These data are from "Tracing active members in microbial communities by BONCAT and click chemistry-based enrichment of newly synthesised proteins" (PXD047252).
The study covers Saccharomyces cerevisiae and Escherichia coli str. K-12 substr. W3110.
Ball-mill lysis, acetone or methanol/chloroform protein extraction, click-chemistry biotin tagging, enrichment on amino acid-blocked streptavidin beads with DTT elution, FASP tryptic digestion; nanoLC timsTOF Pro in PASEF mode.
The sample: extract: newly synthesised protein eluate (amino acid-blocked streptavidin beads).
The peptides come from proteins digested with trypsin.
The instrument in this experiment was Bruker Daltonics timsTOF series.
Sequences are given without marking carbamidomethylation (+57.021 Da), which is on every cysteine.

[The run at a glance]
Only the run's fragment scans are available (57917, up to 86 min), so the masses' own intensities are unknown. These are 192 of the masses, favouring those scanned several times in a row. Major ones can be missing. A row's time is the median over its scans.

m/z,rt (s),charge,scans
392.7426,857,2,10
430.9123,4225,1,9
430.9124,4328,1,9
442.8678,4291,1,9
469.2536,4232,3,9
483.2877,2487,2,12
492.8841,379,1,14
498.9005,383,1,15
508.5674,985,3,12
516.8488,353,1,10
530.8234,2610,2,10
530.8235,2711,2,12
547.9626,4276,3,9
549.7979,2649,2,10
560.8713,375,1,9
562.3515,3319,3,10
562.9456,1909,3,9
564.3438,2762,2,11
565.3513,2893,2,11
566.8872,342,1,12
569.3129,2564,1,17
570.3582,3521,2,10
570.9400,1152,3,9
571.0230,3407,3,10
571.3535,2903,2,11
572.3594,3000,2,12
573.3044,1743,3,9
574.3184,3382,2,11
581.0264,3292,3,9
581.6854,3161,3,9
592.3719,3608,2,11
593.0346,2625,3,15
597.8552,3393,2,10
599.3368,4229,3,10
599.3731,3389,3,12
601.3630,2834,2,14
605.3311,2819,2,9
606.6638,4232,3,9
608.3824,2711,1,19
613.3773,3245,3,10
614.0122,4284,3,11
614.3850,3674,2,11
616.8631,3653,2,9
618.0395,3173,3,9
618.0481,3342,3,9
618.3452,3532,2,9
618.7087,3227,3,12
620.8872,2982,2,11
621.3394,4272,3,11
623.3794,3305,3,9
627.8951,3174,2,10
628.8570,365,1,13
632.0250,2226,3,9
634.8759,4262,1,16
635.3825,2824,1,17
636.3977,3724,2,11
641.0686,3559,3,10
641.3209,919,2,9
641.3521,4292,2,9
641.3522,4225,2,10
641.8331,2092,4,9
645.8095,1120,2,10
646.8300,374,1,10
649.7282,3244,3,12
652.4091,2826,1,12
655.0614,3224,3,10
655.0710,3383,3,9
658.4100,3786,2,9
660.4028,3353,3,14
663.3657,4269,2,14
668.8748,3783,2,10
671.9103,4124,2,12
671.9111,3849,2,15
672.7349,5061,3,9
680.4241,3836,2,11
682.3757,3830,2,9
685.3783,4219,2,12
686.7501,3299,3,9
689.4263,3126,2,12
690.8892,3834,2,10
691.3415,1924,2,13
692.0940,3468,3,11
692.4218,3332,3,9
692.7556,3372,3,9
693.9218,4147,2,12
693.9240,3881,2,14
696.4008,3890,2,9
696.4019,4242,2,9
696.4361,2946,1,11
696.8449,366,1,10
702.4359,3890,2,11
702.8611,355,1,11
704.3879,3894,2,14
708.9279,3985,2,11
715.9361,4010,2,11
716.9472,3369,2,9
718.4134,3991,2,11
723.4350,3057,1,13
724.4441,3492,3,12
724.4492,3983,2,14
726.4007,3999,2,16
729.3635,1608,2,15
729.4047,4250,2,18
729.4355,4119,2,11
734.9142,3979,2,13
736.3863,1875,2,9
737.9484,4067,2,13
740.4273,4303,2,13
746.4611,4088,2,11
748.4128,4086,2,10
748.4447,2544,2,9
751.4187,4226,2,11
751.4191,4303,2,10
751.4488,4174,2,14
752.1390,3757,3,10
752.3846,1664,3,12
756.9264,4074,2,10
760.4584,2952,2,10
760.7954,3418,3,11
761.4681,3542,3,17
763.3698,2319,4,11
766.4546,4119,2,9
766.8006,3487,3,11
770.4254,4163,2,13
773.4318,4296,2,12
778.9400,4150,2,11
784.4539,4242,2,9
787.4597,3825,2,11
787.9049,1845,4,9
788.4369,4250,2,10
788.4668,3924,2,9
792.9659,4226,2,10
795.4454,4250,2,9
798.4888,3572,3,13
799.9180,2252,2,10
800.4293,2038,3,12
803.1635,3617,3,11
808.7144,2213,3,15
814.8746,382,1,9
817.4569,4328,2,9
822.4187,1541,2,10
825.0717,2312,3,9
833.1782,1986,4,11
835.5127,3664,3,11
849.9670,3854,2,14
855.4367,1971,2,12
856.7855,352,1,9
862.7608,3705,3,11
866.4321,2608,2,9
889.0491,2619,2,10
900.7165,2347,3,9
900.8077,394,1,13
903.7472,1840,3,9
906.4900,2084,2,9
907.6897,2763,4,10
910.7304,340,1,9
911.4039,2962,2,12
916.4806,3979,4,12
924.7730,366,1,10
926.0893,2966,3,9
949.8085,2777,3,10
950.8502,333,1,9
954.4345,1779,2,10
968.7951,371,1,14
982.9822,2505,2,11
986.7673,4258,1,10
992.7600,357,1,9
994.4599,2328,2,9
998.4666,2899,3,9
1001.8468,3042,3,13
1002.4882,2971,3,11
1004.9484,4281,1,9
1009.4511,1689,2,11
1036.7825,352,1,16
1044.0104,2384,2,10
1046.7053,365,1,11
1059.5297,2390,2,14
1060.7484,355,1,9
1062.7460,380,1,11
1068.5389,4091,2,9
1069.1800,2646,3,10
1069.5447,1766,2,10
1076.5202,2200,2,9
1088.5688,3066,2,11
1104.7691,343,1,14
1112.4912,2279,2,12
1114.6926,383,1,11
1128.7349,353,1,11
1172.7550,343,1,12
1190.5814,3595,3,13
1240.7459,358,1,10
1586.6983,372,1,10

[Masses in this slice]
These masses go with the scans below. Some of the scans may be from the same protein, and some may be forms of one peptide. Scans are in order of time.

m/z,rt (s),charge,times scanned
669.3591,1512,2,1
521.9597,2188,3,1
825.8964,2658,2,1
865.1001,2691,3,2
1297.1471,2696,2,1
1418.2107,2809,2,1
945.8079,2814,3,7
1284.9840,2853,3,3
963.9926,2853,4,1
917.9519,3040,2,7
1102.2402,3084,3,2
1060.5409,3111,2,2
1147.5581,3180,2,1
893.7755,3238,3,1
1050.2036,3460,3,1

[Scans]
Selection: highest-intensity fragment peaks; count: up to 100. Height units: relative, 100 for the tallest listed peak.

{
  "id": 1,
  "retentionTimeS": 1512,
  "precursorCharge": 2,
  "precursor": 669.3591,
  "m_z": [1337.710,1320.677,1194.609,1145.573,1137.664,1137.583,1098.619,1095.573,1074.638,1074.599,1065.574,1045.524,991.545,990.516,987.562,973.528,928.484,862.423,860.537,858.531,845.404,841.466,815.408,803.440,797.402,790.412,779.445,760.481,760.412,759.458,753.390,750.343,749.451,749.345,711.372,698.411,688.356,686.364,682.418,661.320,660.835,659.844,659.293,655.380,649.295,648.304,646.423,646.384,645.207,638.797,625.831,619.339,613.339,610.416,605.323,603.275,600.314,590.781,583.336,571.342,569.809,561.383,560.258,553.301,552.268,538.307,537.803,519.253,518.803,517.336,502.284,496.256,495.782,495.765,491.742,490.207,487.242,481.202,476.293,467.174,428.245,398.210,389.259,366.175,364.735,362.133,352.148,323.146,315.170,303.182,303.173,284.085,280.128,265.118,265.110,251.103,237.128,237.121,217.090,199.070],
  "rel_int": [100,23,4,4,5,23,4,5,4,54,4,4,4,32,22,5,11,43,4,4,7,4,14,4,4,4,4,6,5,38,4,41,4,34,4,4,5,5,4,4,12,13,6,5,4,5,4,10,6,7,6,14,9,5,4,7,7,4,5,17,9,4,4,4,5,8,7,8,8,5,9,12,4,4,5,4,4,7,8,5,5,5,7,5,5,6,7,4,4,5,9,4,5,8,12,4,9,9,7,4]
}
Likeliest peptide: SLFKLTETDQR (very strong, 99%)
From: Aspartate carbamoyltransferase regulatory chain (pyrI, P0A7F5)
Fragment matches: 303.173 = y2, 519.253 = y4, 648.304 = y5, 749.345 = y6, 862.423 = y7, 990.516 = y8, 495.765 = y8++, 1137.583 = y9, 625.831 = y10++, 476.293 = b4, 366.175 = y6-H2O++, 845.404 = y7-NH3, 487.242 = y8-NH3++, 1145.573 = b10-H2O, 660.835 = precursor-NH3++, 1337.710 = precursor

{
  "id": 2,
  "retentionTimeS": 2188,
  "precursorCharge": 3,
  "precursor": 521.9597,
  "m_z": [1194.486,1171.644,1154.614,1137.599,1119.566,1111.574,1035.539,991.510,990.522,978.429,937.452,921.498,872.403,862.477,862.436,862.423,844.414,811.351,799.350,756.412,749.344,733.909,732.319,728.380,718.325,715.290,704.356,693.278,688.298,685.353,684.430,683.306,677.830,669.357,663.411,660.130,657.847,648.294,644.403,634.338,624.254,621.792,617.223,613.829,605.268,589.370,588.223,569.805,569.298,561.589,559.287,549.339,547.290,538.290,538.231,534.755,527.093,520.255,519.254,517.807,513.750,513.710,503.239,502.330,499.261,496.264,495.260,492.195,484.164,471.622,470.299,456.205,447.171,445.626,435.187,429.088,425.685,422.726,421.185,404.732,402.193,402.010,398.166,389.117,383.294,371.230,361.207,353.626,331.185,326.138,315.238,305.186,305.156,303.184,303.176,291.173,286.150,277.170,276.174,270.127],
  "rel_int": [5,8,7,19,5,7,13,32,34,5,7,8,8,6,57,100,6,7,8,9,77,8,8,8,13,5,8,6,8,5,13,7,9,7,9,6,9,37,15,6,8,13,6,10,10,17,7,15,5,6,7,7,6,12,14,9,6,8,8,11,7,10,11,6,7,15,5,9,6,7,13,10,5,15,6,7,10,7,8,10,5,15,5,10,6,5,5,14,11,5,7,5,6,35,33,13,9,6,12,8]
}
Compared with scan 1, the neutral mass is about 226.15 Da heavier. Recurring here: that scan's y2, y4, y5, y6, y7, y8 and y9.
Likeliest peptide: LLSLFKLTETDQR (very strong, 99%)
From: Aspartate carbamoyltransferase regulatory chain (pyrI, P0A7F5)
Fragment matches: 303.176 = y2, 519.254 = y4, 648.294 = y5, 749.344 = y6, 862.423 = y7, 990.522 = y8, 1137.599 = y9, 569.298 = y9++, 669.357 = y11++, 286.150 = y2-NH3, 732.319 = y6-NH3, 844.414 = y7-H2O, 447.171 = int TETD

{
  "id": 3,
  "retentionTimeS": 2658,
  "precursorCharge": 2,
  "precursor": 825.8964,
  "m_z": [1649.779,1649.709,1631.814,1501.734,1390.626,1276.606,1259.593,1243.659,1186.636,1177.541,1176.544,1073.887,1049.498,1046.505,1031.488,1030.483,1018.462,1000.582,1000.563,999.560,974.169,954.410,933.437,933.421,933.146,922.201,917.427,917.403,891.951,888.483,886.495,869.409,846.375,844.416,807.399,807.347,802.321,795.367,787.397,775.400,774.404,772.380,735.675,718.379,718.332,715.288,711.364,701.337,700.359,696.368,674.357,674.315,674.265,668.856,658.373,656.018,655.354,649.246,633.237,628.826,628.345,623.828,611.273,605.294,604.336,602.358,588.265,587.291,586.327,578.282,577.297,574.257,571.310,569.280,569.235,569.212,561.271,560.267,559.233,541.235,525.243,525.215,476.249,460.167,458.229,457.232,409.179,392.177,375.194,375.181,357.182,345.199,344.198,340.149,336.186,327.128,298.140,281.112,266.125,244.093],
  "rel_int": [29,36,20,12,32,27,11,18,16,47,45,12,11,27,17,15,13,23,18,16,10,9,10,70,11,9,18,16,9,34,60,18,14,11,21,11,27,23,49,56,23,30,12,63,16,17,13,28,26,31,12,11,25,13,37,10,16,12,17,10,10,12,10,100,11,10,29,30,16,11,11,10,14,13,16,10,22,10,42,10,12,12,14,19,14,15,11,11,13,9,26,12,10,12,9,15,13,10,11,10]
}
Likeliest peptide: IENTFLSEDQVDQL (very strong, 99%)
From: Aspartate carbamoyltransferase regulatory chain (pyrI, P0A7F5)
Fragment matches: 375.181 = y3, 846.375 = y7, 933.421 = y8, 1046.505 = y9, 357.182 = b3, 458.229 = b4, 605.294 = b5, 718.379 = b6, 1049.498 = b9, 1177.541 = b10, 1276.606 = b11, 457.232 = y4-NH3, 1176.544 = y10-NH3, 1390.626 = y12-H2O, 340.149 = b3-NH3, 587.291 = b5-H2O, 588.265 = b5-NH3, 700.359 = b6-H2O, 787.397 = b7-H2O, 917.427 = b8-NH3, 1031.488 = b9-H2O, 1259.593 = b11-NH3, 577.297 = a5, 460.167 = int SEDQ, 476.249 = int NTFL

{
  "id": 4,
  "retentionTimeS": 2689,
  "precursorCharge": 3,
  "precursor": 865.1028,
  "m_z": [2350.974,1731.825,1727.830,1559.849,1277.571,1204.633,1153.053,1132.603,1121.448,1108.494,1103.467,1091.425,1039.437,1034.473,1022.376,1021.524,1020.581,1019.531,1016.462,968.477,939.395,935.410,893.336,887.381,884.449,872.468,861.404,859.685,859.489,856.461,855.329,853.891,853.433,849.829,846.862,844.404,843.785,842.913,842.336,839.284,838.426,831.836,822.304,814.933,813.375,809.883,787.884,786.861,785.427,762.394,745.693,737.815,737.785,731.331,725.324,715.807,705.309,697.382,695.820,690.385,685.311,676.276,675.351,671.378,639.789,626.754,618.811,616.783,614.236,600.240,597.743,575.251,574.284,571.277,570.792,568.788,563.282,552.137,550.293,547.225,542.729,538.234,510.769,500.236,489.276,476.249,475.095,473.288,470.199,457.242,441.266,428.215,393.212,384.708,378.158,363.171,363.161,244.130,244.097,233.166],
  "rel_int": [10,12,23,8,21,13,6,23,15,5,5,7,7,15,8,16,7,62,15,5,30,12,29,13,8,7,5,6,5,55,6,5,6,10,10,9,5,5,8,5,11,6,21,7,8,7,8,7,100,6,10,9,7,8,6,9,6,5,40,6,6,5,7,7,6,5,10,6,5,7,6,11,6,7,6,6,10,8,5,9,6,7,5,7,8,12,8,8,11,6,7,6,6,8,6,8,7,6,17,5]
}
Likeliest peptide: NTFLSEDQVDQLALYAPQATVNR (very strong, 99%)
From: Aspartate carbamoyltransferase regulatory chain (pyrI, P0A7F5)
Fragment matches: 489.276 = y4, 785.427 = y7, 393.212 = y7++, 856.461 = y8, 1019.531 = y9, 1132.603 = y10, 363.171 = b3, 476.249 = b4, 563.282 = b5, 935.410 = b8, 1034.473 = b9, 1277.571 = b11, 384.708 = y7-NH3++, 1016.462 = b9-H2O, 428.215 = int DQLA

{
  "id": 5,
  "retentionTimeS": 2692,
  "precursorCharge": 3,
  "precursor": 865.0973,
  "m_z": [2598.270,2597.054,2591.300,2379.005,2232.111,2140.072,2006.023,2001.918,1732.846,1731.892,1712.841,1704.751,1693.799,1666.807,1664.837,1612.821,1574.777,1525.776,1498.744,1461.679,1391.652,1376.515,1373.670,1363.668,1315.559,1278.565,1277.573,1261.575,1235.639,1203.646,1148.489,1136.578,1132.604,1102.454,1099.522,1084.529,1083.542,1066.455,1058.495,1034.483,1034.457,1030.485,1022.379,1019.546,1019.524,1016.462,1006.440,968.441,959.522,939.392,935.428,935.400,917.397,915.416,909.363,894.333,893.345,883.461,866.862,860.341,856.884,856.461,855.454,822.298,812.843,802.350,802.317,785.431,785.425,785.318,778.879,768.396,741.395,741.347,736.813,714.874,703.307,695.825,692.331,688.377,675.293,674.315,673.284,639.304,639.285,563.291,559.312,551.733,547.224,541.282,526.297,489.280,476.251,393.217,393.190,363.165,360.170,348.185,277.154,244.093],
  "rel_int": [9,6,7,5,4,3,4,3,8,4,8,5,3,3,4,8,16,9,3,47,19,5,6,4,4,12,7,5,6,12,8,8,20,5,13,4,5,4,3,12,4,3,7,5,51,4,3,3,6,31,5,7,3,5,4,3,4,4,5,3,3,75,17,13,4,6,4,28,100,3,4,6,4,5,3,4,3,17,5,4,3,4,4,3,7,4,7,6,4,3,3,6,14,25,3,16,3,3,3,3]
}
Same precursor as scan 4 and at about the same time. The peaks in common include that scan's b9, b11, y4, y7, y7++, y8, y9 and y10.
Likeliest peptide: NTFLSEDQVDQLALYAPQATVNR (very strong, 99%)
From: Aspartate carbamoyltransferase regulatory chain (pyrI, P0A7F5)
Fragment matches: 489.280 = y4, 688.377 = y6, 785.425 = y7, 393.217 = y7++, 856.461 = y8, 1019.524 = y9, 1132.604 = y10, 1203.646 = y11, 363.165 = b3, 476.251 = b4, 563.291 = b5, 692.331 = b6, 935.400 = b8, 1034.483 = b9, 1277.573 = b11, 1461.679 = b13, 1574.777 = b14, 768.396 = y7-NH3, 674.315 = b6-H2O, 675.293 = b6-NH3, 917.397 = b8-H2O, 1016.462 = b9-H2O, 244.093 = int DQ, 277.154 = int LY

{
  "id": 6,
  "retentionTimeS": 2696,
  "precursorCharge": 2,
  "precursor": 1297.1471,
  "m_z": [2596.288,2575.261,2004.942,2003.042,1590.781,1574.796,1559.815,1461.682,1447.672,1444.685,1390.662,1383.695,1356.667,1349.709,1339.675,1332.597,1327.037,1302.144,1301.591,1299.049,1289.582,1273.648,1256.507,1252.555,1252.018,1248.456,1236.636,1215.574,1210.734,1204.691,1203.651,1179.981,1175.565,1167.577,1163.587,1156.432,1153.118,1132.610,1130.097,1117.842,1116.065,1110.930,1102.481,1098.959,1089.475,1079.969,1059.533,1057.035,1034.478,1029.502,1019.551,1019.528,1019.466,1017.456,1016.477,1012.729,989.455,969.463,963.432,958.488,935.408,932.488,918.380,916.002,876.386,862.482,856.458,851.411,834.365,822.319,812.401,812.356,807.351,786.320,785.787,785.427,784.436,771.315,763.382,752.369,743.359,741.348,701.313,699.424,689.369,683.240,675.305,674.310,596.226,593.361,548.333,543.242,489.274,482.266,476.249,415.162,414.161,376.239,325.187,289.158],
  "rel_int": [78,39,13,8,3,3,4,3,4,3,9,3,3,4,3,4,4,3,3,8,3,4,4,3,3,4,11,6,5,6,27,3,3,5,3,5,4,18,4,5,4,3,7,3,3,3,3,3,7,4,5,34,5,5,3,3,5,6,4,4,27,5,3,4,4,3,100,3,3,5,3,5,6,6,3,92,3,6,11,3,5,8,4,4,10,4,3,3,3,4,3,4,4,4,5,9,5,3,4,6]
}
The same neutral mass as scan 4, in a different charge state and at about the same time. Shared peaks include scan 4's b4, b8, b9, y4, y7, y8, y9 and y10.
Likeliest peptide: NTFLSEDQVDQLALYAPQATVNR (very strong, 99%)
From: Aspartate carbamoyltransferase regulatory chain (pyrI, P0A7F5)
Fragment matches: 289.158 = y2, 489.274 = y4, 785.427 = y7, 856.458 = y8, 1019.528 = y9, 1132.610 = y10, 1203.651 = y11, 1559.815 = y14, 1059.533 = y19++, 1116.065 = y20++, 476.249 = b4, 807.351 = b7, 935.408 = b8, 1034.478 = b9, 1390.662 = b12, 1461.682 = b13, 674.310 = b6-H2O, 675.305 = b6-NH3, 918.380 = b8-NH3, 1016.477 = b9-H2O, 1017.456 = b9-NH3

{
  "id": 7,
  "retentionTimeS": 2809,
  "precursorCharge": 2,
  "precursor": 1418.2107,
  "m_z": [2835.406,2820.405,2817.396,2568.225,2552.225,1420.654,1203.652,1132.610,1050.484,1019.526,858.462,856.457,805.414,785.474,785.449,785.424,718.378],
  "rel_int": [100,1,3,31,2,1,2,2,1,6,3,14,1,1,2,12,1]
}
Against scan 4, this peptide measures about 242.12 Da heavier. Shared peaks include that scan's y7, y8, y9 and y10. Shifted by that mass: scan 4's b4 to 718.378 (b6 here), b5 to 805.414 (b7 here).
Likeliest peptide: IENTFLSEDQVDQLALYAPQATVNR (strong, 90%)
From: Aspartate carbamoyltransferase regulatory chain (pyrI, P0A7F5)
Fragment matches: 785.424 = y7, 856.457 = y8, 1019.526 = y9, 1132.610 = y10, 1203.652 = y11, 718.378 = b6, 805.414 = b7, 2835.406 = precursor

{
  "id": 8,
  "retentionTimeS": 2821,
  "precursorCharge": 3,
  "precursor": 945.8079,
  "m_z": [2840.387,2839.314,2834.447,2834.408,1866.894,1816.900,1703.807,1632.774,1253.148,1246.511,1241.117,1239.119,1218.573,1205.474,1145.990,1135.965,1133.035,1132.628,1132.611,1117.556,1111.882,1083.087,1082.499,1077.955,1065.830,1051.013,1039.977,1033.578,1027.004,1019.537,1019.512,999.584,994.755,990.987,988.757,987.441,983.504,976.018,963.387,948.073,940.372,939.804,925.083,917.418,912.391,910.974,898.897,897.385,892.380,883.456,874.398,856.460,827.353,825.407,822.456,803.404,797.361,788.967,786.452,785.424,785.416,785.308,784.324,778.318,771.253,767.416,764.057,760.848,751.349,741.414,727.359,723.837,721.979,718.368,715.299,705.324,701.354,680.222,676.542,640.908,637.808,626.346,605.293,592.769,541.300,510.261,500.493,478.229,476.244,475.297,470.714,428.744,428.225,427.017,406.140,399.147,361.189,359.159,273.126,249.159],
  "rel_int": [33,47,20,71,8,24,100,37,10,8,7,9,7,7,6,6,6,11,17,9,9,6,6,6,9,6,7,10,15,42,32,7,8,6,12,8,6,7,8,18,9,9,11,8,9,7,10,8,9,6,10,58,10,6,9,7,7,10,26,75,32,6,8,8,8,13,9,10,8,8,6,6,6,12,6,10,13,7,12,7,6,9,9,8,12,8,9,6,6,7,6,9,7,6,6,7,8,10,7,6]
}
Same neutral mass as scan 7, in a different charge state and at about the same time. The peaks in common include that scan's b6, y7, y8, y9 and y10.
Likeliest peptide: IENTFLSEDQVDQLALYAPQATVNR (strong, 90%)
From: Aspartate carbamoyltransferase regulatory chain (pyrI, P0A7F5)
Fragment matches: 785.424 = y7, 856.460 = y8, 1019.537 = y9, 510.261 = y9++, 1132.611 = y10, 605.293 = b5, 718.368 = b6, 1632.774 = b14, 1703.807 = b15, 1816.900 = b16, 767.416 = y7-H2O, 1051.013 = y19-NH3++, 701.354 = b6-NH3, 917.418 = b8-NH3, 939.804 = precursor-H2O+++

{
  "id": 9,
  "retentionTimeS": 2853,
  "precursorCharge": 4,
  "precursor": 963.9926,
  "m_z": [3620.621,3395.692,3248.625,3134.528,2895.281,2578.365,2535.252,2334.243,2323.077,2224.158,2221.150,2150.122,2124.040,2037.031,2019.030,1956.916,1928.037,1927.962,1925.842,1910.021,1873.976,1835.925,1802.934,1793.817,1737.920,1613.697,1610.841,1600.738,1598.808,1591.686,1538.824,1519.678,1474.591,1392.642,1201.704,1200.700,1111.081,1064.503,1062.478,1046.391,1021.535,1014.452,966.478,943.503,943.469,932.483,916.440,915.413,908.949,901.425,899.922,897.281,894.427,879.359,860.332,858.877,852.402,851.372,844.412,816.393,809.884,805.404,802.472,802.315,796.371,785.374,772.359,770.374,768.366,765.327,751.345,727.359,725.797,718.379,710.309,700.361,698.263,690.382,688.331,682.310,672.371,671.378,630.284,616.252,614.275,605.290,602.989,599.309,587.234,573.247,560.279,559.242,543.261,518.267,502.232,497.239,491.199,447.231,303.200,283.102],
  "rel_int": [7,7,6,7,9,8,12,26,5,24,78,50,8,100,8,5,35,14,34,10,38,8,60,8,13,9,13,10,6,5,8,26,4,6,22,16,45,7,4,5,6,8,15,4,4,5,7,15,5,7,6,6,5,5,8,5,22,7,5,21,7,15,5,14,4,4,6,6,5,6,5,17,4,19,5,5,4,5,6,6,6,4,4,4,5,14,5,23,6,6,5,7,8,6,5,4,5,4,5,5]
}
Compared with scan 7, this peptide measures about 1017.53 Da heavier. The peaks in common include that scan's b6 and b7. Moved by the same mass: scan 7's y7 to 1802.934 (y16 here), y8 to 1873.976 (y17 here), y9 to 2037.031 (y18 here), y10 to 2150.122 (y19 here), y11 to 2221.150 (y20 here).
Likeliest peptide: IENTFLSEDQVDQLALYAPQATVNRIDNYEVVGK (strong, 90%)
From: Aspartate carbamoyltransferase regulatory chain (pyrI, P0A7F5)
Fragment matches: 303.200 = y3, 1802.934 = y16, 1873.976 = y17, 2037.031 = y18, 2150.122 = y19, 2221.150 = y20, 1111.081 = y20++, 2334.243 = y21, 3248.625 = y29, 3395.692 = y30, 605.290 = b5, 718.379 = b6, 805.404 = b7, 1519.678 = b13, 2019.030 = y18-H2O, 700.361 = b6-H2O, 916.440 = b8-H2O, 690.382 = a6

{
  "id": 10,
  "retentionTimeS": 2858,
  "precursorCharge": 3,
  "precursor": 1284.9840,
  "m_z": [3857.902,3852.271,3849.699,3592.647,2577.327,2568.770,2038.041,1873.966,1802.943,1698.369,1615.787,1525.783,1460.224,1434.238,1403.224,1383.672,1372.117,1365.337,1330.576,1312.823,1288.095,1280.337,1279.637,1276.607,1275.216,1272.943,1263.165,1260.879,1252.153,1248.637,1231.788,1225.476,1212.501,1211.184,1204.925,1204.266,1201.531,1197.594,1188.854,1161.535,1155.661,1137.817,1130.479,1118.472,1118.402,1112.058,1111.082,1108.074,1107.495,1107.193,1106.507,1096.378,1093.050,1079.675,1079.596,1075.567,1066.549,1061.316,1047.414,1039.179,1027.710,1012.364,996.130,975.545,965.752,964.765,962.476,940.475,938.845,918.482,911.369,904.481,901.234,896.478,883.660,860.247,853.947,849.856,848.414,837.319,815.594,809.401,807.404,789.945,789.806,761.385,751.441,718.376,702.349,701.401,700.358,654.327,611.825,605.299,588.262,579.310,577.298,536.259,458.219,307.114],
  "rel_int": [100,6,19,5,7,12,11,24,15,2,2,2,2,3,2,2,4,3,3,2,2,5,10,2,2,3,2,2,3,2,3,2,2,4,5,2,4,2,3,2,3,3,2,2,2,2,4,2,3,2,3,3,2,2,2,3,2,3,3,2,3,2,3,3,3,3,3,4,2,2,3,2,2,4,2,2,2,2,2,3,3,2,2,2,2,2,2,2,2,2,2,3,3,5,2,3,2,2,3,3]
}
The same neutral mass as scan 9, in a different charge state and at about the same time. The peaks in common include that scan's b5, b6, y16, y17 and y20++.
Likeliest peptide: IENTFLSEDQVDQLALYAPQATVNRIDNYEVVGK (strong, 90%)
From: Aspartate carbamoyltransferase regulatory chain (pyrI, P0A7F5)
Fragment matches: 1802.943 = y16, 1873.966 = y17, 1075.567 = y19++, 1111.082 = y20++, 2577.327 = y23, 1460.224 = y26++, 1698.369 = y30++, 1204.266 = y32+++, 458.219 = b4, 605.299 = b5, 718.376 = b6, 1276.607 = b11, 1066.549 = y19-H2O++, 588.262 = b5-NH3, 700.358 = b6-H2O, 577.298 = a5

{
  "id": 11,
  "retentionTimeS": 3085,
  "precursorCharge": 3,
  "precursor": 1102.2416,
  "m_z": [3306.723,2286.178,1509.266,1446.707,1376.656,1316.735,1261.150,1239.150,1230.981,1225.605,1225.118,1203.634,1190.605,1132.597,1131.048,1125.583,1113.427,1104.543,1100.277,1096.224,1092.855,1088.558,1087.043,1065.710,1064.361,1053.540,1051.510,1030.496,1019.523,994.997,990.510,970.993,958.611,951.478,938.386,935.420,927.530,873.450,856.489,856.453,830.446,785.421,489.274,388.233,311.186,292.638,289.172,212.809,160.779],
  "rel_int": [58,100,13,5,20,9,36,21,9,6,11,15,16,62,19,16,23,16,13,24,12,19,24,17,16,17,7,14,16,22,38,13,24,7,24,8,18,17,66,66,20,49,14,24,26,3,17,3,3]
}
Relative to scan 7, this peptide measures about 469.30 Da heavier. Recurring here: that scan's y7, y8, y9, y10 and y11.
Likeliest peptide: DLIKIENTFLSEDQVDQLALYAPQATVNR (strong, 90%)
From: Aspartate carbamoyltransferase regulatory chain (pyrI, P0A7F5)
Fragment matches: 388.233 = y3, 489.274 = y4, 785.421 = y7, 856.453 = y8, 1019.523 = y9, 1132.597 = y10, 1203.634 = y11, 1316.735 = y12, 951.478 = y17++, 927.530 = b8, 873.450 = b15++, 994.997 = b17++, 1051.510 = b18++, 1087.043 = b19++, 2286.178 = b20, 1225.118 = b21++, 1096.224 = precursor-H2O+++

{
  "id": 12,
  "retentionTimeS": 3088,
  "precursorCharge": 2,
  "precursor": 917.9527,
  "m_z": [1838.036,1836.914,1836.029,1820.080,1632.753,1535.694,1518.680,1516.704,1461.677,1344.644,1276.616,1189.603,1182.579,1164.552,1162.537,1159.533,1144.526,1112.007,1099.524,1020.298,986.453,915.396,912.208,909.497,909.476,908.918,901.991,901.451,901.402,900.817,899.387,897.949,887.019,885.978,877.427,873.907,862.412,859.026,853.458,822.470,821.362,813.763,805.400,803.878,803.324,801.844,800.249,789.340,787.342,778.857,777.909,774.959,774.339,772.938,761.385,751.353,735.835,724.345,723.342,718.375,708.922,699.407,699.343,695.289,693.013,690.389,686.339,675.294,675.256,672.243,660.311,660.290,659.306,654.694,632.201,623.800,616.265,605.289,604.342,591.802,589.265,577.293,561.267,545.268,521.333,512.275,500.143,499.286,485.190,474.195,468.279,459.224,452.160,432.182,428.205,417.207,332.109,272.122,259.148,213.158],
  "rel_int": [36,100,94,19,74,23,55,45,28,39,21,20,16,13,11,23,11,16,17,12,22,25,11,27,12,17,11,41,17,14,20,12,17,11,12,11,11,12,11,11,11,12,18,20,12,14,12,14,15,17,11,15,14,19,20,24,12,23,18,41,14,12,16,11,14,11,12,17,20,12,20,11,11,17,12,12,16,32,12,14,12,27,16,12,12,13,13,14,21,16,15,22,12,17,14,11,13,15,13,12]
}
Likeliest peptide: IENTFLSEDQVDQLAL (weak, 45%) / something else (weak, 55%)
From: Aspartate carbamoyltransferase regulatory chain (pyrI, P0A7F5), if the peptide is right
Fragment matches: 901.451 = y8, 605.289 = b5, 718.375 = b6, 805.400 = b7, 1276.616 = b11, 1632.753 = b14, 1099.524 = y10-H2O, 1461.677 = y13-NH3, 1159.533 = b10-H2O, 577.293 = a5

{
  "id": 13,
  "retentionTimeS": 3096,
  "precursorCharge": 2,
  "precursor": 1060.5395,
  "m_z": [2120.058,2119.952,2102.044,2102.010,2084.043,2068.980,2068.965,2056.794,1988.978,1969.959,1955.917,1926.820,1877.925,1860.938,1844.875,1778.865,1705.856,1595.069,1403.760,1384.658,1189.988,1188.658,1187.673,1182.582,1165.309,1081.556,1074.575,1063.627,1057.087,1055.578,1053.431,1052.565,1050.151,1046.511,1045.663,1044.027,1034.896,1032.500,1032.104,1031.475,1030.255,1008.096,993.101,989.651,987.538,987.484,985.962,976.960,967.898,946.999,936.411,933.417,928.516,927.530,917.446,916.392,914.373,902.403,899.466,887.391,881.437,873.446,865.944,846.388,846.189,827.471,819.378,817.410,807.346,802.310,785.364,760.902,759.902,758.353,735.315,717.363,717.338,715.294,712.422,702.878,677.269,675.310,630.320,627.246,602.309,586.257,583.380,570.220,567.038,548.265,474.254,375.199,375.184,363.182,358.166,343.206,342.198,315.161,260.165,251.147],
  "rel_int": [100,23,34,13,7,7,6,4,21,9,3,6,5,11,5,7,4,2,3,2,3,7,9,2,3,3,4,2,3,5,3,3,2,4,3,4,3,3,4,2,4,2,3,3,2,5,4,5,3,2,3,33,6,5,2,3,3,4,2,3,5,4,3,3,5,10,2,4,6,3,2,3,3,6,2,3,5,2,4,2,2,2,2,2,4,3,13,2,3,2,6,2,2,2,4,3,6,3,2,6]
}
Compared with scan 3, the neutral mass is about 469.29 Da heavier. The peaks in common include scan 3's y3, y7, y8 and y9. Moved by the same mass: that scan's b4 to 927.530 (b8 here), b5 to 1074.575 (b9 here), b6 to 1187.673 (b10 here).
Likeliest peptide: DLIKIENTFLSEDQVDQL (very strong, 99%)
From: Aspartate carbamoyltransferase regulatory chain (pyrI, P0A7F5)
Fragment matches: 260.165 = y2, 375.184 = y3, 474.254 = y4, 602.309 = y5, 717.338 = y6, 846.388 = y7, 933.417 = y8, 1046.511 = y9, 1778.865 = y15, 342.198 = b3, 583.380 = b5, 712.422 = b6, 927.530 = b8, 1074.575 = b9, 1187.673 = b10, 1403.760 = b12, 759.902 = b13++, 873.446 = b15++, 1860.938 = b16, 1988.978 = b17, 358.166 = y3-NH3, 916.392 = y8-NH3, 881.437 = y15-NH3++

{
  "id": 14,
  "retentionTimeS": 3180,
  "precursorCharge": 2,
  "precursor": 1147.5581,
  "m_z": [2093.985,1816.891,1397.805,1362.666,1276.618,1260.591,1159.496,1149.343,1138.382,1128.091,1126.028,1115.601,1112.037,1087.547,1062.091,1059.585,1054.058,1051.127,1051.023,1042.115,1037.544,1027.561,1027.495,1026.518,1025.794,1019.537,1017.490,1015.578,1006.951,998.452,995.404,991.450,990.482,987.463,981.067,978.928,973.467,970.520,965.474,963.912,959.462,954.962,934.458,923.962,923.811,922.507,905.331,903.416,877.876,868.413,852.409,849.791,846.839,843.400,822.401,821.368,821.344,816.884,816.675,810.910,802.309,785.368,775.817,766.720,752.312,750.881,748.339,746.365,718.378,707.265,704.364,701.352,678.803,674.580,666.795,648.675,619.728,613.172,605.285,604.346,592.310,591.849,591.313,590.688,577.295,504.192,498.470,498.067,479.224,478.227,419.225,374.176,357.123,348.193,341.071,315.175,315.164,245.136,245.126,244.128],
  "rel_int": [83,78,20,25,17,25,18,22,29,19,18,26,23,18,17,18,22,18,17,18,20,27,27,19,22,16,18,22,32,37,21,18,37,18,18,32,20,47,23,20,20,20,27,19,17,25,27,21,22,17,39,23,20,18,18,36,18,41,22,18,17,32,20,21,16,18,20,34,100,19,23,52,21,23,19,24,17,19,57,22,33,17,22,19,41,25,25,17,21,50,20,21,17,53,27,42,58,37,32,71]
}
Against scan 8, this peptide measures about 541.30 Da lighter. Recurring here: that scan's b5, b6 and b16. Moved by the same mass: scan 8's y7 to 244.128 (y2 here), y8 to 315.164 (y3 here), y9 to 478.227 (y4 here), y10 to 591.313 (y5 here).
Likeliest peptide: IENTFLSEDQVDQLALYAPQ (strong, 90%)
From: Aspartate carbamoyltransferase regulatory chain (pyrI, P0A7F5)
Fragment matches: 244.128 = y2, 315.164 = y3, 478.227 = y4, 591.313 = y5, 605.285 = b5, 718.378 = b6, 934.458 = b8, 1276.618 = b11, 1816.891 = b16, 701.352 = b6-NH3, 577.295 = a5

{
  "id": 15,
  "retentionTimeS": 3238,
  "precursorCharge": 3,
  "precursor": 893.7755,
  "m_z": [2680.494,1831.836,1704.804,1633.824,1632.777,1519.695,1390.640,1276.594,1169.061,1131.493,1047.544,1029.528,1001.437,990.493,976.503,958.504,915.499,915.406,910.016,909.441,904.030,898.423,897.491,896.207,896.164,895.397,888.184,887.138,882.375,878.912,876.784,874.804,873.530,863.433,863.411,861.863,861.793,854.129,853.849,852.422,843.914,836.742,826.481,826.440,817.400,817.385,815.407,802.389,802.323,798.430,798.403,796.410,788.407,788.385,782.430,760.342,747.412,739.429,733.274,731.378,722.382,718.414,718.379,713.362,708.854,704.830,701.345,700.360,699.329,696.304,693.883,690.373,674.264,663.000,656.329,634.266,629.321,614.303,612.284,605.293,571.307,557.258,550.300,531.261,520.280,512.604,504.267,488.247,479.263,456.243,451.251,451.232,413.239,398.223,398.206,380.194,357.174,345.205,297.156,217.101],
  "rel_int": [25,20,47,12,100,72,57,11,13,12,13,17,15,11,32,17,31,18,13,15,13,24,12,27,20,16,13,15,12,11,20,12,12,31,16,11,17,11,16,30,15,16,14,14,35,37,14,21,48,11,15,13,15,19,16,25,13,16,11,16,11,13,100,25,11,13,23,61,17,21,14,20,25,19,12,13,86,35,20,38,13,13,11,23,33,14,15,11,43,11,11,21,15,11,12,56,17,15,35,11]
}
Relative to scan 8, the neutral mass is about 156.10 Da lighter. Recurring here: scan 8's b5, b6 and b14. Shifted by that mass: scan 8's y7 to 629.321 (y6 here), y8 to 700.360 (y7 here), y9 to 863.433 (y8 here), y10 to 976.503 (y9 here).
Likeliest peptide: IENTFLSEDQVDQLALYAPQATVN (strong, 90%)
From: Aspartate carbamoyltransferase regulatory chain (pyrI, P0A7F5)
Fragment matches: 629.321 = y6, 700.360 = y7, 863.433 = y8, 976.503 = y9, 1047.544 = y10, 357.174 = b3, 605.293 = b5, 718.379 = b6, 1276.594 = b11, 1519.695 = b13, 1632.777 = b14, 958.504 = y9-H2O, 1029.528 = y10-H2O, 701.345 = b6-NH3, 788.385 = b7-NH3, 297.156 = int APQ, 398.206 = int PQAT, 456.243 = int VDQL

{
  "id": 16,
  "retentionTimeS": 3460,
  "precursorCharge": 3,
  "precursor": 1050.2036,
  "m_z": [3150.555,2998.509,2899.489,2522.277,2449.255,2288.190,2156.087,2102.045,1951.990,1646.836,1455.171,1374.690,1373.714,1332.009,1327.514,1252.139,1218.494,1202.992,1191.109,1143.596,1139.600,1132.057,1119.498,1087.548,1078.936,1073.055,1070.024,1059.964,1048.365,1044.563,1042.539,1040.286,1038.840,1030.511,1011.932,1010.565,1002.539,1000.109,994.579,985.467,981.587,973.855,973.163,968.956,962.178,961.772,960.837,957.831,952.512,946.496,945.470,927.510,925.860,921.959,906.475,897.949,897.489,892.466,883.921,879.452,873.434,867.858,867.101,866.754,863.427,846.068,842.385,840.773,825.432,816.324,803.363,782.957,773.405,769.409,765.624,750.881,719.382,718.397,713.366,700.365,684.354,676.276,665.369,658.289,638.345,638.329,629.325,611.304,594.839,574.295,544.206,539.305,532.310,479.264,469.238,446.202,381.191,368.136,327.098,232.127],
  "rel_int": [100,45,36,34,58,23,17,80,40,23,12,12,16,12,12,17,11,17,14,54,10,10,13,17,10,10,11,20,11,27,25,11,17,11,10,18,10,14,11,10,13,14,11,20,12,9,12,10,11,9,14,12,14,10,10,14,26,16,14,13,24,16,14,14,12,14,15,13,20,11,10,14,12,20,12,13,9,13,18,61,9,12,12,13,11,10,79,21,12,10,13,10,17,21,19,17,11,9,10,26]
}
Compared with scan 11, the neutral mass is about 156.11 Da lighter. Recurring here: that scan's b8 and b15++. Moved by the same mass: that scan's y9 to 863.427 (y8 here).
Likeliest peptide: DLIKIENTFLSEDQVDQLALYAPQATVN (strong, 90%)
From: Aspartate carbamoyltransferase regulatory chain (pyrI, P0A7F5)
Fragment matches: 232.127 = y2, 629.325 = y6, 700.365 = y7, 863.427 = y8, 927.510 = b8, 1646.836 = b14, 873.434 = b15++, 2102.045 = b18, 1143.596 = b20++, 2449.255 = b21, 611.304 = y6-H2O, 1030.511 = y10-NH3, 750.881 = b13-H2O++, 921.959 = b16-H2O++, 1042.539 = b18-H2O++, 2156.087 = b19-NH3, 1252.139 = b22-NH3++, 2899.489 = b26-H2O, 2998.509 = b27-H2O

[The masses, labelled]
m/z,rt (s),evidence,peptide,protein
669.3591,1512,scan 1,SLFKLTETDQR,pyrI
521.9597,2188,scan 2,LLSLFKLTETDQR,pyrI
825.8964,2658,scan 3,IENTFLSEDQVDQL,pyrI
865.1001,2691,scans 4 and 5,NTFLSEDQVDQLALYAPQATVNR,pyrI
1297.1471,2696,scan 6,NTFLSEDQVDQLALYAPQATVNR,pyrI
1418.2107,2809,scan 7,IENTFLSEDQVDQLALYAPQATVNR,pyrI
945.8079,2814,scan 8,IENTFLSEDQVDQLALYAPQATVNR,pyrI
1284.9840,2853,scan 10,IENTFLSEDQVDQLALYAPQATVNRIDNYEVVGK,pyrI
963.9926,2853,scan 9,IENTFLSEDQVDQLALYAPQATVNRIDNYEVVGK,pyrI
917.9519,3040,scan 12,IENTFLSEDQVDQLAL (only a guess),"pyrI, if the peptide is right"
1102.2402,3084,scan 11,DLIKIENTFLSEDQVDQLALYAPQATVNR,pyrI
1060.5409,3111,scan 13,DLIKIENTFLSEDQVDQL,pyrI
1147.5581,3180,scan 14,IENTFLSEDQVDQLALYAPQ,pyrI
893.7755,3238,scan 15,IENTFLSEDQVDQLALYAPQATVN,pyrI
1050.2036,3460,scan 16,DLIKIENTFLSEDQVDQLALYAPQATVN,pyrI

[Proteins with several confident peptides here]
- Scans 1, 2, 3, 4, 5, 6, 7, 8, 9, 10, 11, 13, 14, 15 and 16: 11 peptides of Aspartate carbamoyltransferase regulatory chain (pyrI, P0A7F5). These scans cover residues 29-41 and 57-94 of its 153 residues. Scan 12 may belong here too.